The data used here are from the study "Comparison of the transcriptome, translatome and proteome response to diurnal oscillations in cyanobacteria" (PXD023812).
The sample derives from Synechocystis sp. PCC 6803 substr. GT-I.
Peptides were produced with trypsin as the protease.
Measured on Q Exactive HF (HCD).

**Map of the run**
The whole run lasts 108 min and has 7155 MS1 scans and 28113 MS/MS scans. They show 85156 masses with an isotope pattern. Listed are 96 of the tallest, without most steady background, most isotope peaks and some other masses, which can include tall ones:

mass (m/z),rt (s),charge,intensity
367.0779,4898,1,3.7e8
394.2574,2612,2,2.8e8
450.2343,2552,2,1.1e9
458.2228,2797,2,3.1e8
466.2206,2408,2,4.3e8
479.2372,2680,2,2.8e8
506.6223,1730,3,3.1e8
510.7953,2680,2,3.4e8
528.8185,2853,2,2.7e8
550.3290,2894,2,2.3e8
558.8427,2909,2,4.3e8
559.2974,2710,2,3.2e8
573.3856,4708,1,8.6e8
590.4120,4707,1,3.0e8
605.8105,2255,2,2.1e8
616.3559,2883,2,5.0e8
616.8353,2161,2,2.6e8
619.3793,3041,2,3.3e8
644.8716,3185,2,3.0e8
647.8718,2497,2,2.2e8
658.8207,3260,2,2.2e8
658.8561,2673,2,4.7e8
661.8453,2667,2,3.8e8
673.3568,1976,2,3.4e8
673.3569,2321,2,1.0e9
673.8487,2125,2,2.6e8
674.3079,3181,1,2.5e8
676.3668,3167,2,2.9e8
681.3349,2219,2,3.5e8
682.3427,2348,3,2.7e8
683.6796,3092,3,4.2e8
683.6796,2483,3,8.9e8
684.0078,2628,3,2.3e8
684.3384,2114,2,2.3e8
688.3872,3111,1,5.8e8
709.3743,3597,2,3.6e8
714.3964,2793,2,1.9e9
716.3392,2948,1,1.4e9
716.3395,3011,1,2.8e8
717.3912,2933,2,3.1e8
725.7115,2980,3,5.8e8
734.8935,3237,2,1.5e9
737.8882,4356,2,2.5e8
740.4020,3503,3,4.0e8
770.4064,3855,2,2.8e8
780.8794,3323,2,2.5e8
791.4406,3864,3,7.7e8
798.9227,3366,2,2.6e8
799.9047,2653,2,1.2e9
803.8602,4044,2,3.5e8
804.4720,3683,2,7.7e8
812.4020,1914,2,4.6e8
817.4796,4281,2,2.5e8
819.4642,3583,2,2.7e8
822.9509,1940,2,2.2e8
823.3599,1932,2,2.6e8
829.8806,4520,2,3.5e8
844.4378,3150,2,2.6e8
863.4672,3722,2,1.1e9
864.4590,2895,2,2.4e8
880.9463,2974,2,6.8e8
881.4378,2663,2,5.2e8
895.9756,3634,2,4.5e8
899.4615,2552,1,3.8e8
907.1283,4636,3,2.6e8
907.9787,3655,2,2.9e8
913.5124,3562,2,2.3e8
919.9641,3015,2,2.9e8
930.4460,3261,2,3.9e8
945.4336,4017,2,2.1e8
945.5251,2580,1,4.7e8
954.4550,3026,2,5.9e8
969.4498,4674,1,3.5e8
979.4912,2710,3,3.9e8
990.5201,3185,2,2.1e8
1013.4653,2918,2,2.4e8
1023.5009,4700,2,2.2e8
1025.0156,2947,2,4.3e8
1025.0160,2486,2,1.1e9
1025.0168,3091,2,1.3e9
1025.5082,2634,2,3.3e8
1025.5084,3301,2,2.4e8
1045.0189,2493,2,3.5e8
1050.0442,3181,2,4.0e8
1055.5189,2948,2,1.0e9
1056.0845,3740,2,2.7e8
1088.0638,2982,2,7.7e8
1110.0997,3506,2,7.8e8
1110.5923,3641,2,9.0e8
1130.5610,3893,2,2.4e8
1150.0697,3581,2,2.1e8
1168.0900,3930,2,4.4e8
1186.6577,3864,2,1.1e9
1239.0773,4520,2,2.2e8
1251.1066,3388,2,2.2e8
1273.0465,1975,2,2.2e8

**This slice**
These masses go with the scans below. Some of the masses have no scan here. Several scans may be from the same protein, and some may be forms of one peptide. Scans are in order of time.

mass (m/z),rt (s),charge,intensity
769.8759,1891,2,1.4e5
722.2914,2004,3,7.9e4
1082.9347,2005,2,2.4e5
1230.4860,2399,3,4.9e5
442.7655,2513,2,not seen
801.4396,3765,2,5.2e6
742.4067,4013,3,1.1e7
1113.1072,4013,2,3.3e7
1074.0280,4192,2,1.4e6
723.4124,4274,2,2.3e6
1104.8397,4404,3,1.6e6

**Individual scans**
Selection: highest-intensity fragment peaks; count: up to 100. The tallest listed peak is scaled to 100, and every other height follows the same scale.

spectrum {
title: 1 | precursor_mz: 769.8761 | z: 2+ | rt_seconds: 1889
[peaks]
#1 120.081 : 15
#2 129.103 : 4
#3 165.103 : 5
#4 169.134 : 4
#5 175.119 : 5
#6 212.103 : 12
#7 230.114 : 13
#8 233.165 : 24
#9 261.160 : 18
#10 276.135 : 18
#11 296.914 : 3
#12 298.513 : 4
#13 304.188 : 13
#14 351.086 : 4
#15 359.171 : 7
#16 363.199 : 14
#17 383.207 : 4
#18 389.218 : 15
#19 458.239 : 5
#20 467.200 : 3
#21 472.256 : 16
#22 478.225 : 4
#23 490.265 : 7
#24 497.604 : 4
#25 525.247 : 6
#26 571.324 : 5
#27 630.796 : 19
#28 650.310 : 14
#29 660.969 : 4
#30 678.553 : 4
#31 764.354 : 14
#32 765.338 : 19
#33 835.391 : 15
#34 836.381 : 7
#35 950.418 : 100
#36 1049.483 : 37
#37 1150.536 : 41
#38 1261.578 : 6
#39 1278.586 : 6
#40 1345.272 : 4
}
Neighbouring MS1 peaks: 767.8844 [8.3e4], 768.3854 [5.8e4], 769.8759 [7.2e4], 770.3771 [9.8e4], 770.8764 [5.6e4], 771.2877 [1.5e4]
Call: IFQTVN(+0.98)ANATDTSR
Match confidence: likely, 65%
Other possibilities: IFQTVNAN(+0.98)ATDTSR (long shot, 35%)
The site of the modification is ambiguous.
Source protein: Slr1087 protein (slr1087, P72923)
Labelled peaks (top candidate): 175.119 -> y1; 363.199 -> y3; 478.225 -> y4; 650.310 -> y6; 764.354 -> y7; 835.391 -> y8; 950.418 -> y9; 1049.483 -> y10; 525.247 -> y10^2+; 1150.536 -> y11; 1278.586 -> y12; 261.160 -> b2; 389.218 -> b3; 490.265 -> b4; 467.200 -> y9-NH3^2+; 630.796 -> y12-H2O^2+; 472.256 -> b4-H2O; 571.324 -> b5-H2O; 233.165 -> a2; 212.103 -> QT-H2O internal; 230.114 -> QT internal; 276.135 -> FQ internal; 120.081 -> imm F

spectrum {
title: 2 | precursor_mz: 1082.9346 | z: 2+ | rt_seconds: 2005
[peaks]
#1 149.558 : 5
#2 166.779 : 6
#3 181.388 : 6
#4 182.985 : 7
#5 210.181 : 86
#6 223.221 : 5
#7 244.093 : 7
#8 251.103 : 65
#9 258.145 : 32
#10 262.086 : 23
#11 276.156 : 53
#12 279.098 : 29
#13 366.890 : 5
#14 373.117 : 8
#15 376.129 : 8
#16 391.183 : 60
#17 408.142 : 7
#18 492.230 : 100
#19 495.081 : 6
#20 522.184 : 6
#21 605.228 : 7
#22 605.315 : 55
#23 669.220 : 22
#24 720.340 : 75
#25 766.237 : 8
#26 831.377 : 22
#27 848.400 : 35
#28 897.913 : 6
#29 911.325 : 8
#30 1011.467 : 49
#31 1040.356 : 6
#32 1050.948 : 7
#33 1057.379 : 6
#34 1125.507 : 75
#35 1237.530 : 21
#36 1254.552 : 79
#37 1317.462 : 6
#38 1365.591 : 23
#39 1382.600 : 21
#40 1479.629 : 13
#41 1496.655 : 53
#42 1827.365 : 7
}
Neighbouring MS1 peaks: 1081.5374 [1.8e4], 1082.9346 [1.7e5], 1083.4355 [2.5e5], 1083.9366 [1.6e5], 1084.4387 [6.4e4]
Call: DYENM(+15.99)NQENYQDLTDEK
Match confidence: near certain, 99%
Source protein: Slr0582 protein (slr0582, Q55409)
Labelled peaks: 276.156 -> y2; 391.183 -> y3; 492.230 -> y4; 605.315 -> y5; 720.340 -> y6; 848.400 -> y7; 1011.467 -> y8; 1125.507 -> y9; 1254.552 -> y10; 1382.600 -> y11; 1496.655 -> y12; 279.098 -> b2; 408.142 -> b3; 522.184 -> b4; 669.220 -> b5; 911.325 -> b7; 1040.356 -> b8; 1317.462 -> b10; 258.145 -> y2-H2O; 831.377 -> y7-NH3; 1237.530 -> y10-NH3; 1365.591 -> y11-NH3; 1479.629 -> y12-NH3; 766.237 -> b6-NH3; 251.103 -> a2; 244.093 -> EN internal; 262.086 -> NM(+15.99) internal; 376.129 -> NM(+15.99)N internal

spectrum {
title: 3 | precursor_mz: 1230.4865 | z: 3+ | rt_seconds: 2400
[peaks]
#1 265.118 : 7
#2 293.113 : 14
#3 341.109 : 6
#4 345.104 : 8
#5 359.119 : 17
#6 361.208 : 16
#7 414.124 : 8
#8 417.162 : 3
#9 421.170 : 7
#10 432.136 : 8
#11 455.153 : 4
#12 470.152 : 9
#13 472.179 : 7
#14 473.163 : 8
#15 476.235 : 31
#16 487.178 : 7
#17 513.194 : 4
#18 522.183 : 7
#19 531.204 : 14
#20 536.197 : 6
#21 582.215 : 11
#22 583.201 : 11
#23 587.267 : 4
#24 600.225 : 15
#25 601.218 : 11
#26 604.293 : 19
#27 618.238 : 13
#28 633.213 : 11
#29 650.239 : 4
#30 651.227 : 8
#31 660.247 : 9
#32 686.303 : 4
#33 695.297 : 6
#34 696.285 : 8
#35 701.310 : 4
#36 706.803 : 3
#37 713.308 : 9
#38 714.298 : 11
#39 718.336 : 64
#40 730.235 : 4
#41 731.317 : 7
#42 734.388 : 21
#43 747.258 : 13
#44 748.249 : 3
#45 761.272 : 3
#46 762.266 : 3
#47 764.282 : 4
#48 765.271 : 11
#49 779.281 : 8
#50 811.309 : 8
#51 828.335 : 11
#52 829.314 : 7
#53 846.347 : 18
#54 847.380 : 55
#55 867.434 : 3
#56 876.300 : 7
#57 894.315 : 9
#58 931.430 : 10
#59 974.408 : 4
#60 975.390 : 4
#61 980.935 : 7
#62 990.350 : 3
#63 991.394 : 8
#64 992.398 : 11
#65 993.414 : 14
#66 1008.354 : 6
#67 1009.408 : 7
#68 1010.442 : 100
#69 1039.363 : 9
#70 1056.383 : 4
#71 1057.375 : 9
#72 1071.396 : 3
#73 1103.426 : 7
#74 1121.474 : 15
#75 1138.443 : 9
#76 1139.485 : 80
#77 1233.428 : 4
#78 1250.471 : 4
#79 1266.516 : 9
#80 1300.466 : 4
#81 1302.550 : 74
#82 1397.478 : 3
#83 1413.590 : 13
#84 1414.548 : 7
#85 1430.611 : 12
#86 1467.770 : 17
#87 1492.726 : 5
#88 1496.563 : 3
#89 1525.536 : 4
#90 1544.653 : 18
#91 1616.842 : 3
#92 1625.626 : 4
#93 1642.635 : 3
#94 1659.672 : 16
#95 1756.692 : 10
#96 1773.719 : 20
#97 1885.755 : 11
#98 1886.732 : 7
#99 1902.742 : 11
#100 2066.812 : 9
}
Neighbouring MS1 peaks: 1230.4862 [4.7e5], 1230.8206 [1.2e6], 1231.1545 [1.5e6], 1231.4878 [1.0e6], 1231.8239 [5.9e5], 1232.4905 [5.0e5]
Call: SVDDNSLDYEQDDQYENDNQYEYENQDDVK
Match confidence: near certain, 99%
Source protein: Slr0582 protein (slr0582, Q55409)
Labelled peaks: 361.208 -> y3; 476.235 -> y4; 604.293 -> y5; 718.336 -> y6; 847.380 -> y7; 1010.442 -> y8; 1139.485 -> y9; 1302.550 -> y10; 1430.611 -> y11; 1544.653 -> y12; 1659.672 -> y13; 1773.719 -> y14; 417.162 -> b4; 531.204 -> b5; 618.238 -> b6; 731.317 -> b7; 846.347 -> b8; 1009.408 -> b9; 1138.443 -> b10; 1266.516 -> b11; 1496.563 -> b13; 587.267 -> y5-NH3; 701.310 -> y6-NH3; 993.414 -> y8-NH3; 1121.474 -> y9-H2O; 1413.590 -> y11-NH3; 706.803 -> y11-H2O^2+; 1642.635 -> y13-NH3; 1756.692 -> y14-NH3; 513.194 -> b5-H2O; 600.225 -> b6-H2O; 713.308 -> b7-H2O; 714.298 -> b7-NH3; 828.335 -> b8-H2O; 829.314 -> b8-NH3; 991.394 -> b9-H2O; 265.118 -> YE-CO internal; 293.113 -> YE internal; 345.104 -> DDN internal; 359.119 -> QDD internal; 421.170 -> YEQ internal; 432.136 -> DDNS internal; 472.179 -> NDNQ internal; 473.163 -> ENDN internal; 487.178 -> QDDQ internal; 522.183 -> DDQY internal; 536.197 -> DYEQ internal

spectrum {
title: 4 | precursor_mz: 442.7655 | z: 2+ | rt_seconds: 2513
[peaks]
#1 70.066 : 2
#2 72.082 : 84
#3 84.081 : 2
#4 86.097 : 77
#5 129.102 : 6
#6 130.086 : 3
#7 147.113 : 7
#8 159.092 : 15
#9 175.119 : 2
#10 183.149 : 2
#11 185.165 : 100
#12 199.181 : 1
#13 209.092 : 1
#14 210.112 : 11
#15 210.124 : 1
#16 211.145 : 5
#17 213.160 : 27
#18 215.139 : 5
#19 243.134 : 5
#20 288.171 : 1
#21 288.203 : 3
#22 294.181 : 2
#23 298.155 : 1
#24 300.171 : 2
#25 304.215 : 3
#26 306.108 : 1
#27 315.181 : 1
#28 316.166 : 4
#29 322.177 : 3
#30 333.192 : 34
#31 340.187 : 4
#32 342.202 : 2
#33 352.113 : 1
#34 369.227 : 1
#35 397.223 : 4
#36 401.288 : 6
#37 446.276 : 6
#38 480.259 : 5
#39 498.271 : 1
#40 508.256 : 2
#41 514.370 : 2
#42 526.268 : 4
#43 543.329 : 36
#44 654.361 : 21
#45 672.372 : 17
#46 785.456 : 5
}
Call: VIEPLWK
Match confidence: near certain, 99%
Source protein: Sll0023 protein (sll0023, Q55658)
Labelled peaks: 147.113 -> y1; 333.192 -> y2; 446.276 -> y3; 543.329 -> y4; 672.372 -> y5; 785.456 -> y6; 213.160 -> b2; 342.202 -> b3; 129.102 -> y1-H2O; 130.086 -> y1-NH3; 315.181 -> y2-H2O; 316.166 -> y2-NH3; 654.361 -> y5-H2O; 185.165 -> a2; 183.149 -> PL-CO internal; 211.145 -> PL internal; 215.139 -> IE-CO internal; 243.134 -> IE internal; 300.171 -> LW internal; 322.177 -> IEP-H2O internal; 340.187 -> IEP internal; 397.223 -> PLW internal; 526.268 -> EPLW internal; 70.066 -> imm P; 72.082 -> imm V; 84.081 -> imm K-NH3; 86.097 -> imm L/I; 159.092 -> imm W

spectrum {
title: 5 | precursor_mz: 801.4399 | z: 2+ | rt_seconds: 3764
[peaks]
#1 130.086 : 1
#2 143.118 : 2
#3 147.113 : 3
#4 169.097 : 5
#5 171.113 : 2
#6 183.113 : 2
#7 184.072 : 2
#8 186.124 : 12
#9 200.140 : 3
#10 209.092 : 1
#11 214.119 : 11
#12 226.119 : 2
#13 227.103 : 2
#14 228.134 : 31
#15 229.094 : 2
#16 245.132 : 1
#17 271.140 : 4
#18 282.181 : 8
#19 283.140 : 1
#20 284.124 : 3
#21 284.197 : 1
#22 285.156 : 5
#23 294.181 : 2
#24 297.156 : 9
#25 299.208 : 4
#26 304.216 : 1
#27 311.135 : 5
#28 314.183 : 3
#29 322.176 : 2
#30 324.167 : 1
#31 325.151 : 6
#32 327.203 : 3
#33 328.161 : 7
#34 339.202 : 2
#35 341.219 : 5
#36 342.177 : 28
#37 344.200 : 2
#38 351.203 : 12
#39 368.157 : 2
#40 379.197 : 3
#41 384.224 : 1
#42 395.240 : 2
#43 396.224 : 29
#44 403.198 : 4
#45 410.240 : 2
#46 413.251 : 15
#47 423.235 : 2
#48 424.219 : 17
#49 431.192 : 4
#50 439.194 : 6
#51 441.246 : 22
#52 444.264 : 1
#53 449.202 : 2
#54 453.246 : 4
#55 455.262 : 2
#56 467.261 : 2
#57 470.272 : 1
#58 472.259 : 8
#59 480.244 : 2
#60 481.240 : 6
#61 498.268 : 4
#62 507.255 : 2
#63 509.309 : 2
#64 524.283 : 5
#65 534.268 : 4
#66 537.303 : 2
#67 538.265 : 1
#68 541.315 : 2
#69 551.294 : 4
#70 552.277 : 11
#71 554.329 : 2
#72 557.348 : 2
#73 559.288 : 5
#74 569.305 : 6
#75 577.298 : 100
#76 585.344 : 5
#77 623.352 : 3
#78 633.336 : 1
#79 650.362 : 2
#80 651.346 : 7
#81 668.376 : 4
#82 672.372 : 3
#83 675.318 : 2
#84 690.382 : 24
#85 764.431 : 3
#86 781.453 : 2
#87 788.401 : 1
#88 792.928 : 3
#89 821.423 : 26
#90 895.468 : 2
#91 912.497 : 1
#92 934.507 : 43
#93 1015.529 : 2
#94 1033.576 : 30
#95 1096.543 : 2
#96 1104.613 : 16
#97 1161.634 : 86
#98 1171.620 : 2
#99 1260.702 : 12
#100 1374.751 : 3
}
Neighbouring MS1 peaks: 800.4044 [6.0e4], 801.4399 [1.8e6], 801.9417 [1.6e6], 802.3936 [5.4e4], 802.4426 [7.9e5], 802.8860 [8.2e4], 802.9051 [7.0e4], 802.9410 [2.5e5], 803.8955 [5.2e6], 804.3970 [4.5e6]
Call: GGLNVGAVLMLPEGFK
Match confidence: near certain, 99%
Source protein: Cytochrome f (petA, P26287)
Labelled peaks: 147.113 -> y1; 294.181 -> y2; 351.203 -> y3; 480.244 -> y4; 577.298 -> y5; 690.382 -> y6; 821.423 -> y7; 934.507 -> y8; 1033.576 -> y9; 1104.613 -> y10; 1161.634 -> y11; 1260.702 -> y12; 1374.751 -> y13; 228.134 -> b3; 342.177 -> b4; 441.246 -> b5; 498.268 -> b6; 569.305 -> b7; 668.376 -> b8; 781.453 -> b9; 912.497 -> b10; 130.086 -> y1-NH3; 559.288 -> y5-H2O; 672.372 -> y6-H2O; 324.167 -> b4-H2O; 325.151 -> b4-NH3; 423.235 -> b5-H2O; 424.219 -> b5-NH3; 481.240 -> b6-NH3; 551.294 -> b7-H2O; 552.277 -> b7-NH3; 650.362 -> b8-H2O; 651.346 -> b8-NH3; 764.431 -> b9-NH3; 895.468 -> b10-NH3; 200.140 -> a3; 314.183 -> a4; 413.251 -> a5; 470.272 -> a6; 792.928 -> p-NH3^2+; 143.118 -> GL-CO internal; 171.113 -> GL internal; 186.124 -> NV-CO internal; 209.092 -> PE-H2O internal; 214.119 -> NV internal; 227.103 -> PE internal; 245.132 -> LM internal; 271.140 -> NVG internal; 284.124 -> PEG internal; 284.197 -> AVL internal; 285.156 -> GLN internal; 327.203 -> LNV internal; 341.219 -> GAVL internal; 344.200 -> VLM internal; 384.224 -> GLNV internal; 431.192 -> PEGF internal

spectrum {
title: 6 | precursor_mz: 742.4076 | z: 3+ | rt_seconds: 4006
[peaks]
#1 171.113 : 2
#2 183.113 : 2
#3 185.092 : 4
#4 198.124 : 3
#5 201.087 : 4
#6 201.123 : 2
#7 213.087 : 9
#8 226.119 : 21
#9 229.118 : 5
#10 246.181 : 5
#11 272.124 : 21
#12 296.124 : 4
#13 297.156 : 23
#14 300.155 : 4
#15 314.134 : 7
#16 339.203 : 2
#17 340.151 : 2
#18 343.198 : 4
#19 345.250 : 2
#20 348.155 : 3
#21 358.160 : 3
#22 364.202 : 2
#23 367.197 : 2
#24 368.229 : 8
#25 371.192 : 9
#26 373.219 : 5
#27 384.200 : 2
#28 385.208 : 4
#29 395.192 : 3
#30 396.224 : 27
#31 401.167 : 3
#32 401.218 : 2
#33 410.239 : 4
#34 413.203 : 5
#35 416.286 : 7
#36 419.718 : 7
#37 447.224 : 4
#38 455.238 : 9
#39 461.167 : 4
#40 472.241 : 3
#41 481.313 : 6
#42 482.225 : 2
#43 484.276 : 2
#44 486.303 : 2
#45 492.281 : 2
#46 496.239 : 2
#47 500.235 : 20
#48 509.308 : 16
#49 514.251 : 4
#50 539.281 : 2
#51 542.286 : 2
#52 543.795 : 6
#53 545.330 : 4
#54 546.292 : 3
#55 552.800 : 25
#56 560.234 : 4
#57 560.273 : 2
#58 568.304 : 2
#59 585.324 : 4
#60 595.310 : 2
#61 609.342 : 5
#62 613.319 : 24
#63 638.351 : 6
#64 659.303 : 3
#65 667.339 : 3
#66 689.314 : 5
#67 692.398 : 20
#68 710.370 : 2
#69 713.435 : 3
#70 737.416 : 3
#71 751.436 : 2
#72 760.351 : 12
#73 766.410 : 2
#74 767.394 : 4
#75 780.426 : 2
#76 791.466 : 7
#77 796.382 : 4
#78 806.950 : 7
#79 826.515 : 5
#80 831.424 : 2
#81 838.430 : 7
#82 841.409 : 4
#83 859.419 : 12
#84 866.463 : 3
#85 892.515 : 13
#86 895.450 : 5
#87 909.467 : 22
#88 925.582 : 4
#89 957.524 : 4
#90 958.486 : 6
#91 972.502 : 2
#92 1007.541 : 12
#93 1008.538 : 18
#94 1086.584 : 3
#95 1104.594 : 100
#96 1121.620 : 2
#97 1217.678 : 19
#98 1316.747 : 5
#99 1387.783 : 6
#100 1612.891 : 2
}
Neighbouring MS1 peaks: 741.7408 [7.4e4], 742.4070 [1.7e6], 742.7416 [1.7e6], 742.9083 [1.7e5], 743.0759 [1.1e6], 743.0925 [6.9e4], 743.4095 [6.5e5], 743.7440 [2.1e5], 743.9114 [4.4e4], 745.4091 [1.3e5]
Call: AAEVEIPQAVLPDTVFEAVVK
Match confidence: near certain, 99%
Source protein: Cytochrome f (petA, P26287)
Labelled peaks: 246.181 -> y2; 345.250 -> y3; 416.286 -> y4; 545.330 -> y5; 692.398 -> y6; 791.466 -> y7; 892.515 -> y8; 1007.541 -> y9; 1104.594 -> y10; 552.800 -> y10^2+; 1217.678 -> y11; 609.342 -> y11^2+; 1316.747 -> y12; 1387.783 -> y13; 1612.891 -> y15; 806.950 -> y15^2+; 272.124 -> b3; 371.192 -> b4; 500.235 -> b5; 613.319 -> b6; 710.370 -> b7; 838.430 -> b8; 909.467 -> b9; 1008.538 -> b10; 1121.620 -> b11; 1086.584 -> y10-H2O; 543.795 -> y10-H2O^2+; 482.225 -> b5-H2O; 595.310 -> b6-H2O; 343.198 -> a4; 472.241 -> a5; 585.324 -> a6; 171.113 -> AV internal; 183.113 -> TV-H2O internal; 185.092 -> PD-CO internal; 198.124 -> PQ-CO internal; 201.087 -> AE internal; 201.123 -> TV internal; 213.087 -> PD internal; 226.119 -> PQ internal; 229.118 -> EV internal; 296.124 -> PDT-H2O internal; 297.156 -> PQA internal; 300.155 -> AEV internal; 314.134 -> PDT internal; 339.203 -> IPQ internal; 340.151 -> EVE-H2O internal; 348.155 -> FEA internal; 358.160 -> EVE internal; 396.224 -> PQAV internal; 410.239 -> IPQA internal; 413.203 -> PDTV internal; 447.224 -> VFEA internal; 509.308 -> PQAVL internal; 560.273 -> PDTVF internal; 689.314 -> PDTVFE internal

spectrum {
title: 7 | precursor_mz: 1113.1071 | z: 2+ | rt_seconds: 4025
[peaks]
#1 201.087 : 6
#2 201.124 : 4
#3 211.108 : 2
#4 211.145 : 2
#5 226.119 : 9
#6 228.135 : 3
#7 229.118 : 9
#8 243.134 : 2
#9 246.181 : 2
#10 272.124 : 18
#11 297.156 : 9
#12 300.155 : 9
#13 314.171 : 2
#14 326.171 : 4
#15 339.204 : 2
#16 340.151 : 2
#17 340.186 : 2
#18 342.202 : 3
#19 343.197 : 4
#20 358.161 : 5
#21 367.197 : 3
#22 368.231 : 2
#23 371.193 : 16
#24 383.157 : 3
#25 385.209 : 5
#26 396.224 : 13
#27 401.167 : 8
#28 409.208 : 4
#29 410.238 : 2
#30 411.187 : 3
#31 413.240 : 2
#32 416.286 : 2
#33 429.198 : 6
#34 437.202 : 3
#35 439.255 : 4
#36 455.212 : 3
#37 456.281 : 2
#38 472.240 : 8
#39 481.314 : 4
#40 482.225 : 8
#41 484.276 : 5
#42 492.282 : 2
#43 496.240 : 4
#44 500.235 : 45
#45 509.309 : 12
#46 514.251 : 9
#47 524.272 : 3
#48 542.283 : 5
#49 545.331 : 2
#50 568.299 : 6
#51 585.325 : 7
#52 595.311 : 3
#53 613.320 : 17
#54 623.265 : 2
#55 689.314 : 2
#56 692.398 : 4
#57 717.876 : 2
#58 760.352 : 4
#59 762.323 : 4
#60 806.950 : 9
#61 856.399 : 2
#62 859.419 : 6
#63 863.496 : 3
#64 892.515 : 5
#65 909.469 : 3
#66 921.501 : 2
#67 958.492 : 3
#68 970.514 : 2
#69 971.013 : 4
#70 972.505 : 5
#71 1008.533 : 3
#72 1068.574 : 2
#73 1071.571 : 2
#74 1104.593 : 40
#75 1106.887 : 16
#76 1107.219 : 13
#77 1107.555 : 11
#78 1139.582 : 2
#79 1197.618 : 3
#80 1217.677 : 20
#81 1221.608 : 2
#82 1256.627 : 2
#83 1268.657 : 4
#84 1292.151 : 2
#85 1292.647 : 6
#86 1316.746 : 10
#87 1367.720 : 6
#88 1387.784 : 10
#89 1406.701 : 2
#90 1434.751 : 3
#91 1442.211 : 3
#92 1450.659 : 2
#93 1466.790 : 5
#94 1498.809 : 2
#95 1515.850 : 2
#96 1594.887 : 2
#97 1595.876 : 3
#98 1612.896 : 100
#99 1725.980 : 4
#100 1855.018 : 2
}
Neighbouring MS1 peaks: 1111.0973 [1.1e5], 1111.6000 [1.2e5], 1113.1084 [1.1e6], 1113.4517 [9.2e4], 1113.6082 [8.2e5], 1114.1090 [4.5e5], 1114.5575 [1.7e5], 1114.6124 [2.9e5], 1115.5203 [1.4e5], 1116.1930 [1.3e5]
Same neutral mass as scan 6, at another charge and at about the same time. Recurring here: that scan's y6, y8, y10, y11, y12, y13, y15 and y15^2+.
Call: AAEVEIPQAVLPDTVFEAVVK
Match confidence: near certain, 99%
Source protein: Cytochrome f (petA, P26287)
Labelled peaks: 246.181 -> y2; 416.286 -> y4; 545.331 -> y5; 692.398 -> y6; 892.515 -> y8; 1104.593 -> y10; 1217.677 -> y11; 1316.746 -> y12; 1387.784 -> y13; 1515.850 -> y14; 1612.896 -> y15; 806.950 -> y15^2+; 1725.980 -> y16; 863.496 -> y16^2+; 1855.018 -> y17; 272.124 -> b3; 371.193 -> b4; 500.235 -> b5; 613.320 -> b6; 909.469 -> b9; 1008.533 -> b10; 1434.751 -> b14; 1498.809 -> y14-NH3; 1594.887 -> y15-H2O; 1595.876 -> y15-NH3; 1068.574 -> y20-H2O^2+; 482.225 -> b5-H2O; 595.311 -> b6-H2O; 343.197 -> a4; 472.240 -> a5; 585.325 -> a6; 201.087 -> AE internal; 201.124 -> TV internal; 211.108 -> EV-H2O internal; 211.145 -> IP internal; 226.119 -> PQ internal; 229.118 -> EV internal; 243.134 -> EI internal; 297.156 -> PQA internal; 300.155 -> AEV internal; 326.171 -> LPD internal; 339.204 -> IPQ internal; 340.151 -> EVE-H2O internal; 340.186 -> EIP internal; 342.202 -> VEI internal; 358.161 -> EVE internal; 396.224 -> PQAV internal; 410.238 -> IPQA internal; 429.198 -> AEVE internal; 439.255 -> VEIP internal; 509.309 -> PQAVL internal; 689.314 -> PDTVFE internal

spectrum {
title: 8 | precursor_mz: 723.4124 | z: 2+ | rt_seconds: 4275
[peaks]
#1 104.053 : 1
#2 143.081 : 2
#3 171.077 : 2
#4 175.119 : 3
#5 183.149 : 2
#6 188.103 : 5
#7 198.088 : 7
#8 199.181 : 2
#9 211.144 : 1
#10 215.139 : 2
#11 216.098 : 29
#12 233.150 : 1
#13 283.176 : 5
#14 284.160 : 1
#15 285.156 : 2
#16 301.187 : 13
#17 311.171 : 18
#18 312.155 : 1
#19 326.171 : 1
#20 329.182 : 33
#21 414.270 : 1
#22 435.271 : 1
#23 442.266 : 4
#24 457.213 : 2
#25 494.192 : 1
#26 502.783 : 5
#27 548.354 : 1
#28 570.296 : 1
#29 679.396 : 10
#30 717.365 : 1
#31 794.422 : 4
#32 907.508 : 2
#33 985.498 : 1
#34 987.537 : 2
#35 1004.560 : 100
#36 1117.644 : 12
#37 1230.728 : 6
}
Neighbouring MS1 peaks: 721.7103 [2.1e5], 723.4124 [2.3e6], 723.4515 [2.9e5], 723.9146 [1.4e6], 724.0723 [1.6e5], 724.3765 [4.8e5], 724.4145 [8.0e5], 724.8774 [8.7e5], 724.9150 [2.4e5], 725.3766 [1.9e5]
Call: NTLIPLDMIFLR
Match confidence: near certain, 99%
Source protein: Slr1236 protein (slr1236, P73483)
Labelled peaks: 175.119 -> y1; 435.271 -> y3; 548.354 -> y4; 679.396 -> y5; 794.422 -> y6; 907.508 -> y7; 1004.560 -> y8; 502.783 -> y8^2+; 1117.644 -> y9; 1230.728 -> y10; 216.098 -> b2; 329.182 -> b3; 442.266 -> b4; 987.537 -> y8-NH3; 198.088 -> b2-H2O; 311.171 -> b3-H2O; 312.155 -> b3-NH3; 188.103 -> a2; 301.187 -> a3; 414.270 -> a4; 183.149 -> IP-CO internal; 211.144 -> IP internal; 215.139 -> TL internal; 326.171 -> PLD internal; 457.213 -> PLDM internal; 570.296 -> PLDMI internal; 717.365 -> PLDMIF internal; 104.053 -> imm M

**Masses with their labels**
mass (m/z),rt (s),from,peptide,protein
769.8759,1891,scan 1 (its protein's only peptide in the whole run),IFQTVN(+0.98)ANATDTSR (site uncertain),Slr1087 protein (P72923) (rests on one peptide)
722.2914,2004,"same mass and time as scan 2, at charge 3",DYENM(+15.99)NQENYQDLTDEK,Slr0582 protein (Q55409)
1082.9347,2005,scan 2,DYENM(+15.99)NQENYQDLTDEK,Slr0582 protein (Q55409)
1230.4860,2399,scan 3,SVDDNSLDYEQDDQYENDNQYEYENQDDVK,Slr0582 protein (Q55409)
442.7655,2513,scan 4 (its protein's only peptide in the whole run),VIEPLWK,Sll0023 protein (Q55658) (rests on one peptide)
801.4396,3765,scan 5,GGLNVGAVLMLPEGFK,petA
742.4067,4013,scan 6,AAEVEIPQAVLPDTVFEAVVK,petA
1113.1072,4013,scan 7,AAEVEIPQAVLPDTVFEAVVK,petA
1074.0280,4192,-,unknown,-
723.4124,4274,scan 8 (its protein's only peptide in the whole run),NTLIPLDMIFLR,Slr1236 protein (P73483) (rests on one peptide)
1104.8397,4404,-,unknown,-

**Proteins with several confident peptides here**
- Scans 2 and 3: 2 peptides of Slr0582 protein (slr0582, Q55409). These scans cover residues 75-121 of its 126 residues.
- Scans 5, 6 and 7: 2 peptides of Cytochrome f (petA, P26287). These scans cover residues 75-95 and 112-127 of its 328 residues.